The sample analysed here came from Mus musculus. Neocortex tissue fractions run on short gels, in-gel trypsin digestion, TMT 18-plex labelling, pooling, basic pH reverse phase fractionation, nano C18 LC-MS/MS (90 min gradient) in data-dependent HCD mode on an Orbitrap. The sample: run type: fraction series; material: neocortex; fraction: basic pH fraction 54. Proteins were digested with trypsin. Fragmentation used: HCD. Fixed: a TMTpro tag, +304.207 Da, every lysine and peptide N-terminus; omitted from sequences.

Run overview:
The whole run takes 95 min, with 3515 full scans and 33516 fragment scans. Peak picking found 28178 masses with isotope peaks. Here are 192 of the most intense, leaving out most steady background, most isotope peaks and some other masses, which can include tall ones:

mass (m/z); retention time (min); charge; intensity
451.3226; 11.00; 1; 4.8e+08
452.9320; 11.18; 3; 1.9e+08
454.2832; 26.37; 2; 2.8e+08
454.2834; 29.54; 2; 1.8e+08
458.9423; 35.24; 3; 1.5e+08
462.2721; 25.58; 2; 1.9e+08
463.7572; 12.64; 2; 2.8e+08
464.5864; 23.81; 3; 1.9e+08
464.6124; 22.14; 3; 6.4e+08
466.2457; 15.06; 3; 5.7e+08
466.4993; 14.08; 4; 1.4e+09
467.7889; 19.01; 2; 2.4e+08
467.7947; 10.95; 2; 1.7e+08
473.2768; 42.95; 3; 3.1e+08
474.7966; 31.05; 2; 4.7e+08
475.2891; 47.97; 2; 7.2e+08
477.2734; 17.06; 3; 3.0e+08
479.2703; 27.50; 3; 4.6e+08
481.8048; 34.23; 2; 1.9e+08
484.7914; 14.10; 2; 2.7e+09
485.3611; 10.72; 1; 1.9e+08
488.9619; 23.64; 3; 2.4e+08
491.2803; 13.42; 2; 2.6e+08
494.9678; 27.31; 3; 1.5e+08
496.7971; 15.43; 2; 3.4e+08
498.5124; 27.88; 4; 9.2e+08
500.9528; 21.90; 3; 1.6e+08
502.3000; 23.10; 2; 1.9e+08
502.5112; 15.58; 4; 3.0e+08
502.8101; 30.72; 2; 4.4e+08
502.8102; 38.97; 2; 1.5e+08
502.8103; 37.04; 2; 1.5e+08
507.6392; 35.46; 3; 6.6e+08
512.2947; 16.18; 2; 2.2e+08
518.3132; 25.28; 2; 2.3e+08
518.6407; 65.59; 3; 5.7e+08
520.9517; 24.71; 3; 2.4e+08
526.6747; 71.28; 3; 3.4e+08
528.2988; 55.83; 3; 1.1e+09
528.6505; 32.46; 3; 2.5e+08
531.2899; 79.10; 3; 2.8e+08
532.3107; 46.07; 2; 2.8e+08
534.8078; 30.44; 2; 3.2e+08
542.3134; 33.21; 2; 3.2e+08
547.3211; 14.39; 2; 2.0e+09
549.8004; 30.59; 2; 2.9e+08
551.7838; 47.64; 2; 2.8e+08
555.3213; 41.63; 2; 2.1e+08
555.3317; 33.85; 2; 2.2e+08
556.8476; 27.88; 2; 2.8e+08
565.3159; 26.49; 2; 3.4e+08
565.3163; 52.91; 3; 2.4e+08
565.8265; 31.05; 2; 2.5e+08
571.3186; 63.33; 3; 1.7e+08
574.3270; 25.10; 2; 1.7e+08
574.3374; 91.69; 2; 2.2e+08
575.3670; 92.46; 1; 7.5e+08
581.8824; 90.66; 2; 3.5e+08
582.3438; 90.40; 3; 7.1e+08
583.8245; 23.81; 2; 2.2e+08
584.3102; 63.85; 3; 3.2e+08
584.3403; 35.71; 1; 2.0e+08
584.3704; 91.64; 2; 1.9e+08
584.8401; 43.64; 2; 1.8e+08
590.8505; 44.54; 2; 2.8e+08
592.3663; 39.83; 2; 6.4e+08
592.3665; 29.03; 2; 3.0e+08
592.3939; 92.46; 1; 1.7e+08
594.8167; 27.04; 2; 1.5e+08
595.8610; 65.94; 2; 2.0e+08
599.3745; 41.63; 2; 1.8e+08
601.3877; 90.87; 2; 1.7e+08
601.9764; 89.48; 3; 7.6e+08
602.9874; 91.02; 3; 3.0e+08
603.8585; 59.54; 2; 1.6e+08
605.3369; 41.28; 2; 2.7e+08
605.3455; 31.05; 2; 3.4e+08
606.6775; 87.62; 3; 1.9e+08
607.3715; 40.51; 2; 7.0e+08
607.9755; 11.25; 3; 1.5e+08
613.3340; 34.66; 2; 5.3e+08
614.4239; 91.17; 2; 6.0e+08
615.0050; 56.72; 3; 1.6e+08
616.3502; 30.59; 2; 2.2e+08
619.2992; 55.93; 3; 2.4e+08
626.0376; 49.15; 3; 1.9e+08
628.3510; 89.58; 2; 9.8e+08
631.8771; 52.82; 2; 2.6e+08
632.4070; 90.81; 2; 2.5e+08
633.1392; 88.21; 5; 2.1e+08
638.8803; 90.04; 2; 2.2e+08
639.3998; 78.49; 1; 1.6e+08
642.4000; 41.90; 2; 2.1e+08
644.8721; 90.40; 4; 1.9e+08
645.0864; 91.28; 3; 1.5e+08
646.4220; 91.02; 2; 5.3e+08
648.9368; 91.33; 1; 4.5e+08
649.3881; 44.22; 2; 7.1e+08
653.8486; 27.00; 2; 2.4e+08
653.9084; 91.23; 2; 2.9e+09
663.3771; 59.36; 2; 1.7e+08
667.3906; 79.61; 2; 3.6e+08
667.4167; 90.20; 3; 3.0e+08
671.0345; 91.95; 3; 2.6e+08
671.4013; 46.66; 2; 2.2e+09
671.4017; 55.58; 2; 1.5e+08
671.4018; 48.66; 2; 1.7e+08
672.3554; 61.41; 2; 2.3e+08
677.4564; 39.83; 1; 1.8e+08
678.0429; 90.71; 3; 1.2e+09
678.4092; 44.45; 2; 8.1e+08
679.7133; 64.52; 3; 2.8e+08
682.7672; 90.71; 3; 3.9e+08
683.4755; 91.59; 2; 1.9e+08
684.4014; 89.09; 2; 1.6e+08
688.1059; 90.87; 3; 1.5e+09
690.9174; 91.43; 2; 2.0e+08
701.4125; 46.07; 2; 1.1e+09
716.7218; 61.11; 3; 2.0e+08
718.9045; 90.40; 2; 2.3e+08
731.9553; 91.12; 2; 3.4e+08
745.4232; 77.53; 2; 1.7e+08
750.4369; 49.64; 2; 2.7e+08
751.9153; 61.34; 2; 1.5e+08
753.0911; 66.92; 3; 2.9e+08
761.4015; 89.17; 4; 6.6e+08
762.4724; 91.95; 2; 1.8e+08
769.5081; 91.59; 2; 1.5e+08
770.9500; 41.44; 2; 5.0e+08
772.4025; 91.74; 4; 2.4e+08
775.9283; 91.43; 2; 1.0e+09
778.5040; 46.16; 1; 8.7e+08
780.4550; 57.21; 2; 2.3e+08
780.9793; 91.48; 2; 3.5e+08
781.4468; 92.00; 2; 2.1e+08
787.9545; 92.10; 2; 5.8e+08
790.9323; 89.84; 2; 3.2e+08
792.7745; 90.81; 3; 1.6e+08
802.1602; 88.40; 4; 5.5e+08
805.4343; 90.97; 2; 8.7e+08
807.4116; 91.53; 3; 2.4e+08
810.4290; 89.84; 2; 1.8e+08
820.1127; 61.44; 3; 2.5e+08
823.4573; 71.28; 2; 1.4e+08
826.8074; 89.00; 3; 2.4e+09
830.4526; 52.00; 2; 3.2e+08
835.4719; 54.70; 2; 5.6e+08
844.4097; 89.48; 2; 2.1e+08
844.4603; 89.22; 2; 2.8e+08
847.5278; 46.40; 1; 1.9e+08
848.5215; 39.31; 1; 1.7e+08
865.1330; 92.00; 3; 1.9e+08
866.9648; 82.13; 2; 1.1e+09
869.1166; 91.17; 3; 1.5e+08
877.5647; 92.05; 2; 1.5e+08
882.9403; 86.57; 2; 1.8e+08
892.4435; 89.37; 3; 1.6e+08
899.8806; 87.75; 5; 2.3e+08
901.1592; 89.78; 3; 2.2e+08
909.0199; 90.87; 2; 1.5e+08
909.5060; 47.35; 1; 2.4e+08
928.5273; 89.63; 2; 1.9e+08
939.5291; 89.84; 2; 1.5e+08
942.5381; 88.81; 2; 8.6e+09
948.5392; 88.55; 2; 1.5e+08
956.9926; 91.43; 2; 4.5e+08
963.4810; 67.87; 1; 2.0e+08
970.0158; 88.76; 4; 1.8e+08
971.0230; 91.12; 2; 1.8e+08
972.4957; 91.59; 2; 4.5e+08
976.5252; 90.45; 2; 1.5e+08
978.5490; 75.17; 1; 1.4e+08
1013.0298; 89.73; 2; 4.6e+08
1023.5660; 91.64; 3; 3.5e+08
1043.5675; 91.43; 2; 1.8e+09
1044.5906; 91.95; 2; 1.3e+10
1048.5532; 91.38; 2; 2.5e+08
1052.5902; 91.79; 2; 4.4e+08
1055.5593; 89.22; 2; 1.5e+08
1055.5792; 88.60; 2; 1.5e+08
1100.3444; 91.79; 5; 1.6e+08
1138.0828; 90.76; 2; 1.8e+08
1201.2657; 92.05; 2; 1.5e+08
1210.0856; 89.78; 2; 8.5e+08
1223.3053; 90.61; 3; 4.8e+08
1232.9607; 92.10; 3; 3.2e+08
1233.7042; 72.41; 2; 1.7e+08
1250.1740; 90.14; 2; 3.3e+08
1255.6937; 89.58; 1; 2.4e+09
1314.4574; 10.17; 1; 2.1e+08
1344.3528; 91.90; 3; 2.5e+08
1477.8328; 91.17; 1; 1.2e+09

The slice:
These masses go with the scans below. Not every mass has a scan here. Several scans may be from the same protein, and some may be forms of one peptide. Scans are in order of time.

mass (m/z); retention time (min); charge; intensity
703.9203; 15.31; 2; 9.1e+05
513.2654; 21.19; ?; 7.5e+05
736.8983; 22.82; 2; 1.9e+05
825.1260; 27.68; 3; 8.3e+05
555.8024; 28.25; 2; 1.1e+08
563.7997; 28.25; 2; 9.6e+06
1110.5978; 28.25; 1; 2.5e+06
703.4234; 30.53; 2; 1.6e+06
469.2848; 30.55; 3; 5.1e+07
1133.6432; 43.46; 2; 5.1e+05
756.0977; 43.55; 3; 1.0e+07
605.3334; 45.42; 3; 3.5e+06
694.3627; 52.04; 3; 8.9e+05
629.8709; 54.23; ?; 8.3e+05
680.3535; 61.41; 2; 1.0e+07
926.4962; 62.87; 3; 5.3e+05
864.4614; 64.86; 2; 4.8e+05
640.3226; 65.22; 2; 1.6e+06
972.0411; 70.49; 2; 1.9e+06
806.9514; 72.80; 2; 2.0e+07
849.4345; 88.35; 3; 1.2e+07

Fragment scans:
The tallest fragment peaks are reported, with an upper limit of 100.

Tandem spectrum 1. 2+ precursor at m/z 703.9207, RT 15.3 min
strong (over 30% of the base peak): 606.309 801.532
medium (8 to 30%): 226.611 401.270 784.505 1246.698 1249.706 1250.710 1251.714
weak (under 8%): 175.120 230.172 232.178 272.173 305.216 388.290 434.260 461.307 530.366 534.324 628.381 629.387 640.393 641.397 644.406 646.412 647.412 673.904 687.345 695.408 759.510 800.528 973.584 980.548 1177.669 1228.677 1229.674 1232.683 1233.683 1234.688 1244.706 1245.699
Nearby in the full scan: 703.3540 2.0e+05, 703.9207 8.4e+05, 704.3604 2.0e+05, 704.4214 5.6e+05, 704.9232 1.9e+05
Rank 1: EGDPKPR
Certainty: highly likely, 85%
Other possibilities: anything else (less likely, 15%)
Source protein: LRP chaperone MESD (Mesd, Q9ERE7)
Assigned peaks: {"y1": 175.120, "y2": 272.173, "cleaved tag": 305.216, "y4++": 401.270, "b1": 434.260, "int. PK": 530.366, "b3": 606.309, "precursor-NH3++": 695.408, "y4-NH3": 784.505, "y4": 801.532, "y6": 973.584}

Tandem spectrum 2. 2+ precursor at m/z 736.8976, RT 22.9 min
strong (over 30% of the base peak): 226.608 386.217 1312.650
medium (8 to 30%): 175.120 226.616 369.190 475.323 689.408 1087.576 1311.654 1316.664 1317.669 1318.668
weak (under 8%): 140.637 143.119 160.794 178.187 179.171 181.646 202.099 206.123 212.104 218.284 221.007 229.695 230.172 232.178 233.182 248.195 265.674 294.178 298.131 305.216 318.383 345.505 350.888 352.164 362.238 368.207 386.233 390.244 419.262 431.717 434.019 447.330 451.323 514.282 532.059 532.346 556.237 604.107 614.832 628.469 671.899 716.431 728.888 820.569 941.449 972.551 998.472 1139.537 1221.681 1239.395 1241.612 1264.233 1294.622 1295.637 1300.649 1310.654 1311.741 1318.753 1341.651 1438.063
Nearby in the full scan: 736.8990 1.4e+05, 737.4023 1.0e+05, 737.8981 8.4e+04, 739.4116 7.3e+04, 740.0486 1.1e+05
Rank 1: GLGPSQQDPNR
Certainty: almost certain, 99%
Source protein: Transient receptor potential cation channel subfamily V member 2 (Trpv2, Q9WTR1)
Assigned peaks: {"y1": 175.120, "cleaved tag": 305.216, "b1": 362.238, "y3-H2O": 368.207, "y3-NH3": 369.190, "y3": 386.217, "a2": 447.330, "b2": 475.323, "b3": 532.346, "int. PSQQD": 556.237, "b5": 716.431, "y8": 941.449, "b7": 972.551, "y9": 998.472, "b8": 1087.576}

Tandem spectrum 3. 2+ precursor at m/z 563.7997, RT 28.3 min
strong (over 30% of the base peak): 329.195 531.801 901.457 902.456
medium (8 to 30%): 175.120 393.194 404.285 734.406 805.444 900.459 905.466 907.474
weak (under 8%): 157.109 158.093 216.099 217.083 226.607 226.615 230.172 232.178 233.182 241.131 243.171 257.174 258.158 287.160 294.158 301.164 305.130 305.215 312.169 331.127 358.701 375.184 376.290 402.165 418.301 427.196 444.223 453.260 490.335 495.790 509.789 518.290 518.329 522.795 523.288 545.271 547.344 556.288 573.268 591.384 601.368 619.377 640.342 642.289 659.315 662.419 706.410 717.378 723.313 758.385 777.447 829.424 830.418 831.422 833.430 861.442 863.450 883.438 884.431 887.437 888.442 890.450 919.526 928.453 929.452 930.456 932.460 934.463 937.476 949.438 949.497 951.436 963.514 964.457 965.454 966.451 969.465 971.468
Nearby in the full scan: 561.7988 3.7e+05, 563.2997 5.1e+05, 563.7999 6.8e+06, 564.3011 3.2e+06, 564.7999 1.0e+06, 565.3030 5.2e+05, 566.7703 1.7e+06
Rank 1: VNTDAM[+15.9949]R
Certainty: almost certain, 99%
Source protein: Neurofilament heavy polypeptide (Nefh, P19246)
Assigned peaks: {"y1-H2O": 157.109, "y1-NH3": 158.093, "y1": 175.120, "y2-CH4SO": 258.158, "y2-NH3": 305.130, "cleaved tag": 305.215, "y3-CH4SO": 329.195, "y3-H2O": 375.184, "a1": 376.290, "y3": 393.194, "b1": 404.285, "y4-CH4SO": 444.223, "a2": 490.335, "b2": 518.329, "precursor-CH4SO++": 531.801, "y5-CH4SO": 545.271, "a3": 591.384, "b3-H2O": 601.368, "b3": 619.377, "y6-CH4SO": 659.315, "a4": 706.410, "b4-NH3": 717.378, "y6": 723.313, "b4": 734.406, "a5": 777.447, "b5": 805.444, "b6-H2O": 934.463}

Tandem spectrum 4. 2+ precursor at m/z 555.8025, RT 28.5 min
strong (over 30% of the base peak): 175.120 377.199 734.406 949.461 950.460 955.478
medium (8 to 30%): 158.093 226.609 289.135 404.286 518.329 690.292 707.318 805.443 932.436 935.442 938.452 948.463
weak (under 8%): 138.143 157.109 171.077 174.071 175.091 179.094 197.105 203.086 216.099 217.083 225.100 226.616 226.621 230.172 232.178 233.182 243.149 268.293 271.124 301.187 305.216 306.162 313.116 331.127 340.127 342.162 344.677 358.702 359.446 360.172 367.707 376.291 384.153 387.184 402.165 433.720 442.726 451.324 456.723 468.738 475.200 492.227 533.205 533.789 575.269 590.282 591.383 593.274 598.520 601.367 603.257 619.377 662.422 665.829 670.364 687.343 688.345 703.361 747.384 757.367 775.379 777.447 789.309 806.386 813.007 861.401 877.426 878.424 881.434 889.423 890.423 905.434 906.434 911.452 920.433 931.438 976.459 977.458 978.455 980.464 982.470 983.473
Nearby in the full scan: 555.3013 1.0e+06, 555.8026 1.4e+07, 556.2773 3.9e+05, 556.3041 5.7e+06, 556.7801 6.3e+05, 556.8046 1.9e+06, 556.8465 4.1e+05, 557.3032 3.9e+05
Against scan 3, the neutral mass is about 15.99 Da lighter. The peaks in common include that scan's b1, b2, b3, b4, b5 and y1. Shifted by that mass: scan 3's y3 to 377.199, y6 to 707.318.
Rank 1: VNTDAMR
Certainty: almost certain, 99%
Source protein: Neurofilament heavy polypeptide (Nefh, P19246)
Assigned peaks: {"y1-H2O": 157.109, "y1-NH3": 158.093, "y1": 175.120, "y2-NH3": 289.135, "cleaved tag": 305.216, "y2": 306.162, "int. NTD-H2O": 313.116, "int. NTD": 331.127, "y3-NH3": 360.172, "a1": 376.291, "y3": 377.199, "int. NTDA": 402.165, "b1": 404.286, "y4-NH3": 475.200, "y4": 492.227, "b2": 518.329, "y5-H2O": 575.269, "a3": 591.383, "y5": 593.274, "b3-H2O": 601.367, "b3": 619.377, "y6-NH3": 690.292, "y6": 707.318, "b4": 734.406, "a5": 777.447, "b5": 805.443}

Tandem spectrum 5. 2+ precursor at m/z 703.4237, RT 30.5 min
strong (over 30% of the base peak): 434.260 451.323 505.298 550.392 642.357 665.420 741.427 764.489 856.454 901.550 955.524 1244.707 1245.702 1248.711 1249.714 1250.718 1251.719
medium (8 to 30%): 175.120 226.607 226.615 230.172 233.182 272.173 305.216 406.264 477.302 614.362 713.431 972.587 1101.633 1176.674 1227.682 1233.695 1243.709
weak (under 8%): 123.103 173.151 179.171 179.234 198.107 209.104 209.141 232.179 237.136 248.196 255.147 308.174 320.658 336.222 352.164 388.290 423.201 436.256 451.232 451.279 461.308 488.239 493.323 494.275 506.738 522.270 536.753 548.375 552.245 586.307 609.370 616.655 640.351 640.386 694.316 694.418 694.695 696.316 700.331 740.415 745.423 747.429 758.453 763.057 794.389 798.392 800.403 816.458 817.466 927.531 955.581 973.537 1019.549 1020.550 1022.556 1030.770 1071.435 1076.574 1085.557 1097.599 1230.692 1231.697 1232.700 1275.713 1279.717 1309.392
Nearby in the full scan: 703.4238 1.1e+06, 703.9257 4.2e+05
Rank 1: EAHVDVK
Certainty: almost certain, 99%
Source protein: Succinate--CoA ligase [ADP-forming] subunit beta, mitochondrial (Sucla2, Q9Z2I9) (or a close relative)
Assigned peaks: {"int. AH": 209.104, "int. HV-CO": 209.141, "int. HV": 237.136, "cleaved tag": 305.216, "int. AHV": 308.174, "int. HVD": 352.164, "a1": 406.264, "int. AHVD": 423.201, "b1": 434.260, "int. HVDV": 451.232, "y5++": 451.279, "y1": 451.323, "a2": 477.302, "b2": 505.298, "y2": 550.392, "a3": 614.362, "b3": 642.357, "y3": 665.420, "precursor-H2O++": 694.418, "a4": 713.431, "b4": 741.427, "y4": 764.489, "b5": 856.454, "y5": 901.550, "a6": 927.531, "b6": 955.524, "y6": 972.587}

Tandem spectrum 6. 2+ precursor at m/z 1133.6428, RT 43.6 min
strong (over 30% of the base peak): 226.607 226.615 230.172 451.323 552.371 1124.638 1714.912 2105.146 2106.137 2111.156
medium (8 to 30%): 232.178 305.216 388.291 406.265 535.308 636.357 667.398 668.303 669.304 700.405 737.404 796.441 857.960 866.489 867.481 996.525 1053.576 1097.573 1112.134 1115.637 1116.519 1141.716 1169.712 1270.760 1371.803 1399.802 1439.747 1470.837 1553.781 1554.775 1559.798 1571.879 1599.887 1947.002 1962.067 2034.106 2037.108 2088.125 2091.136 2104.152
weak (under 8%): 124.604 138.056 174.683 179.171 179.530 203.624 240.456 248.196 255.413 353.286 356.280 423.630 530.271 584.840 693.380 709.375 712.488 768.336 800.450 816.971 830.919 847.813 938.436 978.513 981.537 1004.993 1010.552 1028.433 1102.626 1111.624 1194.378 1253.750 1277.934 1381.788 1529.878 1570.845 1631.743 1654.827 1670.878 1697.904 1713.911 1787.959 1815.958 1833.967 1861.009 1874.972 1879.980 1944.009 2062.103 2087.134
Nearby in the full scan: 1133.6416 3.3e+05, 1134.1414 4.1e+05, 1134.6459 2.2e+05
Rank 1: TETTKTEAEDTK
Certainty: almost certain, 99%
Source protein: Neurofilament heavy polypeptide (Nefh, P19246)
Assigned peaks: {"cleaved tag": 305.216, "b1": 406.265, "y1": 451.323, "b2": 535.308, "y2": 552.371, "b3": 636.357, "y3": 667.398, "b7++": 700.405, "b4": 737.404, "y4": 796.441, "b9++": 800.450, "b10++": 857.960, "y10++": 866.489, "y5": 867.481, "y6-H2O": 978.513, "y6": 996.525, "y7": 1097.573, "precursor-H2O++": 1124.638, "a5": 1141.716, "b5": 1169.712, "b6": 1270.760, "a7": 1371.803, "b7-H2O": 1381.788, "b7": 1399.802, "b8": 1470.837, "y8": 1529.878, "a9": 1571.879, "b9": 1599.887, "b10": 1714.912, "a11": 1787.959, "b11": 1815.958, "y11": 1861.009}

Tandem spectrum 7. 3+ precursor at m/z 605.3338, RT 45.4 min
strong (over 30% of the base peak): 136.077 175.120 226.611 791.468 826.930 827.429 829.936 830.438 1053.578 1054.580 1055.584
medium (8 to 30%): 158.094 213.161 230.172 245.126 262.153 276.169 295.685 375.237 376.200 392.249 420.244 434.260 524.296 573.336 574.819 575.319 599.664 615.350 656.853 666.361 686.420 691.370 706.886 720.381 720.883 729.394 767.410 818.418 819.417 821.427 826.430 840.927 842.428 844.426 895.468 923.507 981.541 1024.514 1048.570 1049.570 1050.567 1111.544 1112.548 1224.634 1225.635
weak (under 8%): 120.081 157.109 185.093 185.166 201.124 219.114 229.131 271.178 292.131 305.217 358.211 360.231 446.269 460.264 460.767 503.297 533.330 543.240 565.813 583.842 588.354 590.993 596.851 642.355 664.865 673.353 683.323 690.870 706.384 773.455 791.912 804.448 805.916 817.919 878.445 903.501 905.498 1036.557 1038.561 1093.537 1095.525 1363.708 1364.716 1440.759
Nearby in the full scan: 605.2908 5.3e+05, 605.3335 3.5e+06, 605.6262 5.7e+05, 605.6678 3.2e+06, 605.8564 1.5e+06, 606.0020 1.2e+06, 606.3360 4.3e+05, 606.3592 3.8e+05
Rank 1: ERISEQTYQLSR
Certainty: almost certain, 99%
Source protein: Syntaxin-binding protein 1 (Stxbp1, O08599)
Assigned peaks: {"immonium Y": 136.077, "y1-H2O": 157.109, "y1-NH3": 158.094, "y1": 175.120, "y2-NH3": 245.126, "y2": 262.153, "b2++": 295.685, "cleaved tag": 305.217, "y3-NH3": 358.211, "y3": 375.237, "b1": 434.260, "b5++": 460.264, "b5++ M+1": 460.767, "y4": 503.297, "b6++": 524.296, "b7-H2O++": 565.813, "b2-NH3": 573.336, "b7++": 574.819, "b7++ M+1": 575.319, "y5": 666.361, "b3-NH3": 686.420, "y11++": 690.870, "y11++ M+1": 691.370, "b9++": 720.381, "b9++ M+1": 720.883, "y6": 767.410, "b4-NH3": 773.455, "y7-NH3": 878.445, "y7": 895.468, "y8": 1024.514, "y9-H2O": 1093.537, "y9": 1111.544, "y9 M+1": 1112.548, "y10": 1224.634, "y11-NH3": 1363.708, "y11-NH3 M+1": 1364.716}

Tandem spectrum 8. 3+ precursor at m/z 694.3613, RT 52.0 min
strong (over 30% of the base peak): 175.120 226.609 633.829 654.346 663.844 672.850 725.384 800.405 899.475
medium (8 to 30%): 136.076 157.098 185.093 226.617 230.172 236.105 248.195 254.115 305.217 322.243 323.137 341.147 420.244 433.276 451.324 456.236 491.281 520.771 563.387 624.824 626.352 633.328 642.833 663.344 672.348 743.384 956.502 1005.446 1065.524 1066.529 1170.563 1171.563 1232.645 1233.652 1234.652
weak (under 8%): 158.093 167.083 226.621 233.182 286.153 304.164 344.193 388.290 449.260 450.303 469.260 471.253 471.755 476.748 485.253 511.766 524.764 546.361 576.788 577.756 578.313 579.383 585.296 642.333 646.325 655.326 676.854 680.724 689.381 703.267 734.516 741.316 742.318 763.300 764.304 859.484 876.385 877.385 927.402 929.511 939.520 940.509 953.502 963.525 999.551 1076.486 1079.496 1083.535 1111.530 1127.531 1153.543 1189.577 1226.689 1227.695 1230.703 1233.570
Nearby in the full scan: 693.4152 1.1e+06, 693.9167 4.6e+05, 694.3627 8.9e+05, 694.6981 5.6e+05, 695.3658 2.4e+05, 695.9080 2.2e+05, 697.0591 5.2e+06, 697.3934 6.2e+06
Rank 1: DAYAPSSSVVGTSVGSHR
Certainty: almost certain, 99%
Source protein: RNA-binding protein 15 (Rbm15, Q0VBL3)
Assigned peaks: {"immonium Y": 136.076, "y1-NH3": 158.093, "y1": 175.120, "cleaved tag": 305.217, "b1": 420.244, "y4": 456.236, "b2": 491.281, "a3": 626.352, "y6": 642.333, "b3": 654.346, "b4": 725.384, "y7": 743.384, "y8": 800.405, "y9": 899.475, "b8-H2O": 1065.524, "b8-H2O M+1": 1066.529, "b8": 1083.535}

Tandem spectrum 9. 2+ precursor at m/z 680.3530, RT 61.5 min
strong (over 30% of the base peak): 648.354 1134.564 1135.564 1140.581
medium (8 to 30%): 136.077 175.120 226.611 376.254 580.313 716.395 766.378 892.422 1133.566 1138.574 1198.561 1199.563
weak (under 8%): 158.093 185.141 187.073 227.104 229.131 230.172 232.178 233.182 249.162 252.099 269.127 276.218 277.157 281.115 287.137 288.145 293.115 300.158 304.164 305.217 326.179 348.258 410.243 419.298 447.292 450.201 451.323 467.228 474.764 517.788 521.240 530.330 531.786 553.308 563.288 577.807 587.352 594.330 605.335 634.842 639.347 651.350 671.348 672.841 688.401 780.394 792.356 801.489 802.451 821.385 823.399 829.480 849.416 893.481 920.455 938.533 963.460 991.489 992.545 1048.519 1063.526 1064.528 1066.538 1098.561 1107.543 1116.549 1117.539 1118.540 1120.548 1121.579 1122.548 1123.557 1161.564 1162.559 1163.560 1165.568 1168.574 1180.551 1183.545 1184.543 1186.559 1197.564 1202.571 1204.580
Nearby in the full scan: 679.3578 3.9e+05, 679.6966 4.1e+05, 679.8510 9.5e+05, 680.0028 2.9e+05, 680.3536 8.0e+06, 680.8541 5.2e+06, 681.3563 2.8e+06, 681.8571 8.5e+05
Rank 1: AAM[+15.9949]GELYER
Certainty: almost certain, 99%
Source protein: Neurofilament heavy polypeptide (Nefh, P19246)
Assigned peaks: {"immonium Y": 136.077, "y1-NH3": 158.093, "y1": 175.120, "y2-NH3": 287.137, "y2": 304.164, "cleaved tag": 305.217, "a1": 348.258, "b1": 376.254, "a2": 419.298, "b2": 447.292, "y3-NH3": 450.201, "y3": 467.228, "b3-CH4SO": 530.330, "y4-NH3": 563.288, "y4": 580.313, "b4-CH4SO": 587.352, "b3": 594.330, "precursor-CH4SO++": 648.354, "b4": 651.350, "precursor-H2O++": 671.348, "b5-CH4SO": 716.395, "y6": 766.378, "b5": 780.394, "b6-CH4SO": 829.480, "y7-CH4SO": 849.416, "b6": 893.481, "y8-CH4SO": 920.455, "b7-CH4SO": 992.545}

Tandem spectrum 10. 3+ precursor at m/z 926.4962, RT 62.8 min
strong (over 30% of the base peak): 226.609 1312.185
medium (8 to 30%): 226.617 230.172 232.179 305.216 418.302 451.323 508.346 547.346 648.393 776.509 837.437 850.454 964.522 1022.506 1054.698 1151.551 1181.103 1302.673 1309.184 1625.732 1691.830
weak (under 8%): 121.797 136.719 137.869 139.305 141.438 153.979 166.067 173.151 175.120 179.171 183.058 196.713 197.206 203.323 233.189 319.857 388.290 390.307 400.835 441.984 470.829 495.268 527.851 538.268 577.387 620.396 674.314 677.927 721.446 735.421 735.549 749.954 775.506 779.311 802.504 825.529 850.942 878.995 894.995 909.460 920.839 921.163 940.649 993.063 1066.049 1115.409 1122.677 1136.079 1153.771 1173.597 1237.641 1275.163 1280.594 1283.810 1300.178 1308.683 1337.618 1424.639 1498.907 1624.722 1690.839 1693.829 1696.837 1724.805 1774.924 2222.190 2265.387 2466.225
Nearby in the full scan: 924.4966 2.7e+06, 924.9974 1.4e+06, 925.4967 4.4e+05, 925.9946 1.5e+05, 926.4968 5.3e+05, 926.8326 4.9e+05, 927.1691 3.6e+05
Rank 1: LETSDGDEEGSAEVNKGK
Certainty: almost certain, 99%
Source protein: Transient receptor potential cation channel subfamily V member 2 (Trpv2, Q9WTR1)
Assigned peaks: {"cleaved tag": 305.216, "a1": 390.307, "b1": 418.302, "y1": 451.323, "y3++": 470.829, "y2": 508.346, "y4++": 527.851, "b2": 547.346, "y5++": 577.387, "a3": 620.396, "b3": 648.393, "b4": 735.421, "b5": 850.454, "y3": 940.649, "y13++": 964.522, "b7": 1022.506, "y4": 1054.698, "b8": 1151.551, "y5": 1153.771, "b9": 1280.594, "b10": 1337.618, "b11": 1424.639, "b13": 1624.722, "b13 M+1": 1625.732}

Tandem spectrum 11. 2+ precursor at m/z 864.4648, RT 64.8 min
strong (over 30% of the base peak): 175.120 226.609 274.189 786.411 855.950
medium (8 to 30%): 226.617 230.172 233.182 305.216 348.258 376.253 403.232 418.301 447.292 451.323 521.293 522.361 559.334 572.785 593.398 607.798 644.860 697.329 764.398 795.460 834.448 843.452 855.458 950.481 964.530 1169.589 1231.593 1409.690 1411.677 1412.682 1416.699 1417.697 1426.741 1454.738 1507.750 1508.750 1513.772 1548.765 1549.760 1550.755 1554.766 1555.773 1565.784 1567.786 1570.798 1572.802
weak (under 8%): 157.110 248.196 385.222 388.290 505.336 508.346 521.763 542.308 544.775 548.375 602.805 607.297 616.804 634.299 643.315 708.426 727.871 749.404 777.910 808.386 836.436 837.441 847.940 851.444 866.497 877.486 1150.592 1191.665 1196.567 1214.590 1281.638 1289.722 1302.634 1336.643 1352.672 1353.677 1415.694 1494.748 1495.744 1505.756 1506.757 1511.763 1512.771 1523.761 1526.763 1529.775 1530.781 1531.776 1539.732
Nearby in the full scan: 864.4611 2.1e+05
Against scan 9, the neutral mass is about 368.22 Da heavier. Recurring here: that scan's b1, b2 and y1.
Rank 1: AAMGELYEREVR
Certainty: almost certain, 99%
Source protein: Neurofilament heavy polypeptide (Nefh, P19246)
Assigned peaks: {"y1-H2O": 157.110, "y1": 175.120, "y2": 274.189, "cleaved tag": 305.216, "a1": 348.258, "b1": 376.253, "y3-H2O": 385.222, "y3": 403.232, "b2": 447.292, "y4-NH3": 542.308, "y4": 559.334, "b10++": 727.871, "b5": 764.398, "y6": 851.444, "precursor-H2O++": 855.458, "precursor-NH3++": 855.950, "b6": 877.486, "y7": 964.530, "y9": 1150.592, "b8": 1169.589, "y10": 1281.638, "y11": 1352.672, "y11 M+1": 1353.677, "a10": 1426.741, "b10": 1454.738}

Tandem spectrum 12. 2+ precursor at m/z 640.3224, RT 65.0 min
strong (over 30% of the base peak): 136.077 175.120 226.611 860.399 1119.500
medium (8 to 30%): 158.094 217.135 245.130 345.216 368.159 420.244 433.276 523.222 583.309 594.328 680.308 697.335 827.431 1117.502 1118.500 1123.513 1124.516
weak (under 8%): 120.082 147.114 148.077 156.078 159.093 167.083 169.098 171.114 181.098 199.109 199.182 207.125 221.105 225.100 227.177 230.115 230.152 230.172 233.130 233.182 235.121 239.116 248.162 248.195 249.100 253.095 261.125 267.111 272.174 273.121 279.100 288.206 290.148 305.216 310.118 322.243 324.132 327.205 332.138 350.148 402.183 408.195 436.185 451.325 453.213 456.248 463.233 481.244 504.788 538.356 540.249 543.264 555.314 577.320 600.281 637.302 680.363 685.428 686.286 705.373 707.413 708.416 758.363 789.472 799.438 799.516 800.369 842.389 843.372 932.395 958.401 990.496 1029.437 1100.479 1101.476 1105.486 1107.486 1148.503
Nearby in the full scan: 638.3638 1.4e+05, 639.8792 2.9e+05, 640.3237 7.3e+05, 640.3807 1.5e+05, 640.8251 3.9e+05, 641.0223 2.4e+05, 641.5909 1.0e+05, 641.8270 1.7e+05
Rank 1: DYPFYDR
Certainty: almost certain, 99%
Source protein: RNA-binding protein 15 (Rbm15, Q0VBL3)
Assigned peaks: {"immonium F": 120.082, "immonium Y": 136.077, "y1-NH3": 158.094, "y1": 175.120, "int. PF-CO": 217.135, "int. YP-CO": 233.130, "int. PF": 245.130, "int. YP": 261.125, "y2-NH3": 273.121, "int. YD": 279.100, "y2": 290.148, "cleaved tag": 305.216, "int. YPF": 408.195, "b1": 420.244, "y3-NH3": 436.185, "y3": 453.213, "int. PFYD": 523.222, "a2": 555.314, "b2": 583.309, "y4": 600.281, "y5-NH3": 680.308, "b3": 680.363, "y5": 697.335, "a4": 799.438, "b4": 827.431, "y6-H2O": 842.389, "y6-NH3": 843.372, "y6": 860.399, "b5": 990.496}

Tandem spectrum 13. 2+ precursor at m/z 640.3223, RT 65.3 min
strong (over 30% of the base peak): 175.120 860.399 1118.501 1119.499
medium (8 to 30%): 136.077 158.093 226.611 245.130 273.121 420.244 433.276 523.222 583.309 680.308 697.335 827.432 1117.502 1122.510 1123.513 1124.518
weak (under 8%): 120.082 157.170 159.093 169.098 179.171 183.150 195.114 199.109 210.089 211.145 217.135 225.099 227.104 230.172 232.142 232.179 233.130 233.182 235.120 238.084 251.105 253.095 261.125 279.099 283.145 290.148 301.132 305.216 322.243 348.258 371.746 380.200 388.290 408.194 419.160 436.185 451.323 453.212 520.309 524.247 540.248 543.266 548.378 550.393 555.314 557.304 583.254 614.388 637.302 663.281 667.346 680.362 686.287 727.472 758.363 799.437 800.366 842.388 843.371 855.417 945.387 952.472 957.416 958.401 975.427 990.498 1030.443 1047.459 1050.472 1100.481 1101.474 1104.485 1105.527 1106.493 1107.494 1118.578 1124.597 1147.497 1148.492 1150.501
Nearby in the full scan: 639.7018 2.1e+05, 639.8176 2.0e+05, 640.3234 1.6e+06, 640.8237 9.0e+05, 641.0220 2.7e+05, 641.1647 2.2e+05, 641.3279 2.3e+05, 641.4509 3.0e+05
The same precursor as scan 12 and at about the same time. The peaks in common include that scan's b3, b4, b5, y1, y2, y3, y5 and y6.
Rank 1: DYPFYDR
Certainty: highly likely, 90%
Source protein: RNA-binding protein 15 (Rbm15, Q0VBL3)
Assigned peaks: {"immonium F": 120.082, "immonium Y": 136.077, "y1-NH3": 158.093, "y1": 175.120, "int. PF-CO": 217.135, "int. YP-CO": 233.130, "int. PF": 245.130, "int. YD-CO": 251.105, "int. YP": 261.125, "y2-NH3": 273.121, "int. YD": 279.099, "y2": 290.148, "cleaved tag": 305.216, "int. YPF": 408.194, "b1": 420.244, "y3-NH3": 436.185, "y3": 453.212, "int. PFYD": 523.222, "a2": 555.314, "y4-NH3": 583.254, "b2": 583.309, "y5-NH3": 680.308, "b3": 680.362, "y5": 697.335, "a4": 799.437, "b4": 827.432, "y6-H2O": 842.388, "y6-NH3": 843.371, "y6": 860.399, "b5": 990.498, "b6": 1105.527}

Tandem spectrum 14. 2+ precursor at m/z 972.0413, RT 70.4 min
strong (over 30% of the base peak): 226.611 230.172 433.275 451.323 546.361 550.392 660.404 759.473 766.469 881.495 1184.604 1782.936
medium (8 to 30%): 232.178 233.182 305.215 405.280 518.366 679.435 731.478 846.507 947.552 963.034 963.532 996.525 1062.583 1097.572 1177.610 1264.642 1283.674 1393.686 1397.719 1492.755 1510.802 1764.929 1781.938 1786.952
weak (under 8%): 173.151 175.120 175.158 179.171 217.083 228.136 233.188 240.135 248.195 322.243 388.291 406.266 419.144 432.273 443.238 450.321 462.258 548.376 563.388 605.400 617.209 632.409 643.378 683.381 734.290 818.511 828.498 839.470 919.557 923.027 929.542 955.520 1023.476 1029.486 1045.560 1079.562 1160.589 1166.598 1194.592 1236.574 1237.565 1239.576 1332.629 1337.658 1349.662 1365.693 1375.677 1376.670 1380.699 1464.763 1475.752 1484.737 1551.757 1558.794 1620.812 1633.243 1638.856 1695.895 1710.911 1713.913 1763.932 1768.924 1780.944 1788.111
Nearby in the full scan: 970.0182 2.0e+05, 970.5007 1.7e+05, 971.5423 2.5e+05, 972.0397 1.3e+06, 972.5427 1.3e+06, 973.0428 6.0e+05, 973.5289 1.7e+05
Rank 1: QINVSTDDSEVK
Certainty: almost certain, 99%
Source protein: U4/U6 small nuclear ribonucleoprotein Prp4 (Prpf4, Q9DAW6)
Assigned peaks: {"int. TD": 217.083, "int. IN": 228.136, "cleaved tag": 305.215, "a1": 405.280, "int. STDD": 419.144, "b1": 433.275, "y1": 451.323, "a2": 518.366, "b2": 546.361, "y2": 550.392, "a3": 632.409, "b3-NH3": 643.378, "b3": 660.404, "y3": 679.435, "a4": 731.478, "b4": 759.473, "y4": 766.469, "a5": 818.511, "b5-H2O": 828.498, "b5": 846.507, "y5": 881.495, "a6": 919.557, "b6-H2O": 929.542, "b6": 947.552, "precursor-H2O++": 963.034, "precursor-NH3++": 963.532, "y6": 996.525, "b7-NH3": 1045.560, "b7": 1062.583, "y7-H2O": 1079.562, "y7": 1097.572, "b8-NH3": 1160.589, "y8-H2O": 1166.598, "b8": 1177.610, "y8": 1184.604, "b9": 1264.642, "y9": 1283.674, "a10": 1365.693, "b10-H2O": 1375.677, "b10-NH3": 1376.670, "y10-NH3": 1380.699, "b10": 1393.686, "y10": 1397.719, "a11": 1464.763, "b11": 1492.755, "y11": 1510.802}

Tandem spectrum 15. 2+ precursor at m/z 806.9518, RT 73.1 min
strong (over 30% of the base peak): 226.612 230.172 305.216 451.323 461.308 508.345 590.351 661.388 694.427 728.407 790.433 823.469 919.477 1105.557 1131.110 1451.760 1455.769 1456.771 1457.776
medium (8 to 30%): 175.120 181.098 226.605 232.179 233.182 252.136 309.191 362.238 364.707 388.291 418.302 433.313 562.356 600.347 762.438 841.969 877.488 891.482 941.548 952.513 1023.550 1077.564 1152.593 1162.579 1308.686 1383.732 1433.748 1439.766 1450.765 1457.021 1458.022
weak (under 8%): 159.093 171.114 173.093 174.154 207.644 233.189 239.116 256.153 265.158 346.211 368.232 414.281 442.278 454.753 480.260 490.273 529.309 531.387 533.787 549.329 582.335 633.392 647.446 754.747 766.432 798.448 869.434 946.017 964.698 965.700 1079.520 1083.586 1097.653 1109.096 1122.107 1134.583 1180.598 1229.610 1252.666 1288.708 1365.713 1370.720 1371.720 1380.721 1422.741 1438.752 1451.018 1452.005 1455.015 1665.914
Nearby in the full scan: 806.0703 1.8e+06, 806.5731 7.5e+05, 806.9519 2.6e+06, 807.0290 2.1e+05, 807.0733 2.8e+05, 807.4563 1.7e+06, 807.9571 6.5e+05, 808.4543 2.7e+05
Rank 1: GVEAEEWGK
Certainty: almost certain, 99%
Source protein: Dynamin-1-like protein (Dnm1l, Q8K1M6)
Assigned peaks: {"immonium W": 159.093, "cleaved tag": 305.216, "b1": 362.238, "a2": 433.313, "y1": 451.323, "b2": 461.308, "y2": 508.345, "a3": 562.356, "b3": 590.351, "a4": 633.392, "b4": 661.388, "y3": 694.427, "a5": 762.438, "b5": 790.433, "y4": 823.469, "a6": 891.482, "b6": 919.477, "y5": 952.513, "y6": 1023.550, "a7": 1077.564, "b7": 1105.557, "y7-H2O": 1134.583, "y7": 1152.593, "b8": 1162.579}

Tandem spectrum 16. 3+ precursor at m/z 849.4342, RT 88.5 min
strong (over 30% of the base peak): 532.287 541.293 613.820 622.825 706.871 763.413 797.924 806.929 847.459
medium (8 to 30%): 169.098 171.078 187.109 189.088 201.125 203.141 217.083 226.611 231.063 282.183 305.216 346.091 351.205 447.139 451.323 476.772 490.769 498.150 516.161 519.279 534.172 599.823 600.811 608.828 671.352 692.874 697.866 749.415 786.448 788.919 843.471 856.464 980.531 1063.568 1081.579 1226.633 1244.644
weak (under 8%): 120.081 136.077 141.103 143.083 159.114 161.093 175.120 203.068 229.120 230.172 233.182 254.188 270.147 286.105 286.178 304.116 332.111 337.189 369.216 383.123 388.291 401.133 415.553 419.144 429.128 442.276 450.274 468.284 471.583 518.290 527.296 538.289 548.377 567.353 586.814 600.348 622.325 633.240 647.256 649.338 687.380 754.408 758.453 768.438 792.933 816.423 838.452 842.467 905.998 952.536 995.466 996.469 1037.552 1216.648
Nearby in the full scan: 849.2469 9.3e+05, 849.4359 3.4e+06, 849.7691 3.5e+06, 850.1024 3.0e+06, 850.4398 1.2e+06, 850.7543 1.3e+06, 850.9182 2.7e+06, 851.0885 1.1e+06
Rank 1: HSASVGHTYPAISVVSTDDDLA
Certainty: almost certain, 99%
Source protein: Very low-density lipoprotein receptor (Vldlr, P98156)
Assigned peaks: {"immonium Y": 136.077, "int. PA-CO": 141.103, "int. SV-CO": 159.114, "int. ST-CO": 161.093, "int. PA": 169.098, "int. ST-H2O": 171.078, "int. SV": 187.109, "int. ST": 189.088, "int. IS": 201.125, "int. DD-CO": 203.068, "y2": 203.141, "int. TD": 217.083, "int. DL": 229.120, "int. DD": 231.063, "int. PAI": 282.183, "int. STD-H2O": 286.105, "int. SVV": 286.178, "int. STD": 304.116, "cleaved tag": 305.216, "int. TDD": 332.111, "int. DDD": 346.091, "int. PAIS": 369.216, "int. STDD": 419.144, "b1": 442.276, "int. TDDD": 447.139, "int. PAISV": 468.284, "b7++": 490.769, "b8-H2O++": 532.287, "b8++": 541.293, "int. PAISVV": 567.353, "b3": 600.348, "b9-H2O++": 613.820, "b9++": 622.825, "b10++": 671.352, "b4": 687.380, "b11-H2O++": 697.866, "b11++": 706.871, "b12-H2O++": 754.408, "a5": 758.453, "b12++": 763.413, "b5-H2O": 768.438, "b5": 786.448, "b13-H2O++": 797.924, "b13++": 806.929, "b6": 843.471, "b14-H2O++": 847.459, "b14++": 856.464, "b15++": 905.998, "a7": 952.536, "b7": 980.531, "b8-H2O": 1063.568, "b8": 1081.579, "a9": 1216.648, "b9-H2O": 1226.633, "b9": 1244.644}

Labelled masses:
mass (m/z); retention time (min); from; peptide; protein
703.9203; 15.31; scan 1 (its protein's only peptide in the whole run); EGDPKPR; Mesd (rests on one peptide)
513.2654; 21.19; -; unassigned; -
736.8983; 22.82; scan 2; GLGPSQQDPNR; Trpv2
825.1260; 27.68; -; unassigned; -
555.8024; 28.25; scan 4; VNTDAMR; Nefh
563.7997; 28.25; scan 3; VNTDAM[+15.9949]R; Nefh
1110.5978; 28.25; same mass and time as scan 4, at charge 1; VNTDAMR; Nefh
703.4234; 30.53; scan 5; EAHVDVK; Sucla2 (or a close relative)
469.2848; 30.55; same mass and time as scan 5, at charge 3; EAHVDVK; Sucla2 (or a close relative)
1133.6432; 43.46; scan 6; TETTKTEAEDTK; Nefh
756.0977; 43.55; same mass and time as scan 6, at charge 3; TETTKTEAEDTK; Nefh
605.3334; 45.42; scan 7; ERISEQTYQLSR; Stxbp1
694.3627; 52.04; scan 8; DAYAPSSSVVGTSVGSHR; Rbm15
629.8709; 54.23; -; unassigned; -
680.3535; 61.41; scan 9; AAM[+15.9949]GELYER; Nefh
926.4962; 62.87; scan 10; LETSDGDEEGSAEVNKGK; Trpv2
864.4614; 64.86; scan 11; AAMGELYEREVR; Nefh
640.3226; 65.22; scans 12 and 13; DYPFYDR; Rbm15
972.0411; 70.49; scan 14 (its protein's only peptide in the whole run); QINVSTDDSEVK; Prpf4 (rests on one peptide)
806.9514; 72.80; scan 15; GVEAEEWGK; Dnm1l
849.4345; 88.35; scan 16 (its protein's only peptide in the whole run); HSASVGHTYPAISVVSTDDDLA; Vldlr (rests on one peptide)

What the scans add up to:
- Scans 2 and 10: 2 peptides of Transient receptor potential cation channel subfamily V member 2 (Trpv2, Q9WTR1). These scans cover residues 12-29 and 59-69 of its 756 residues.
- Scans 3, 4, 6, 9 and 11: 4 peptides of Neurofilament heavy polypeptide (Nefh, P19246). These scans cover residues 138-149, 304-310 and 985-996 of its 1090 residues.
- Scans 8, 12 and 13: 2 peptides of RNA-binding protein 15 (Rbm15, Q0VBL3). These scans cover residues 263-280 and 331-337 of its 962 residues.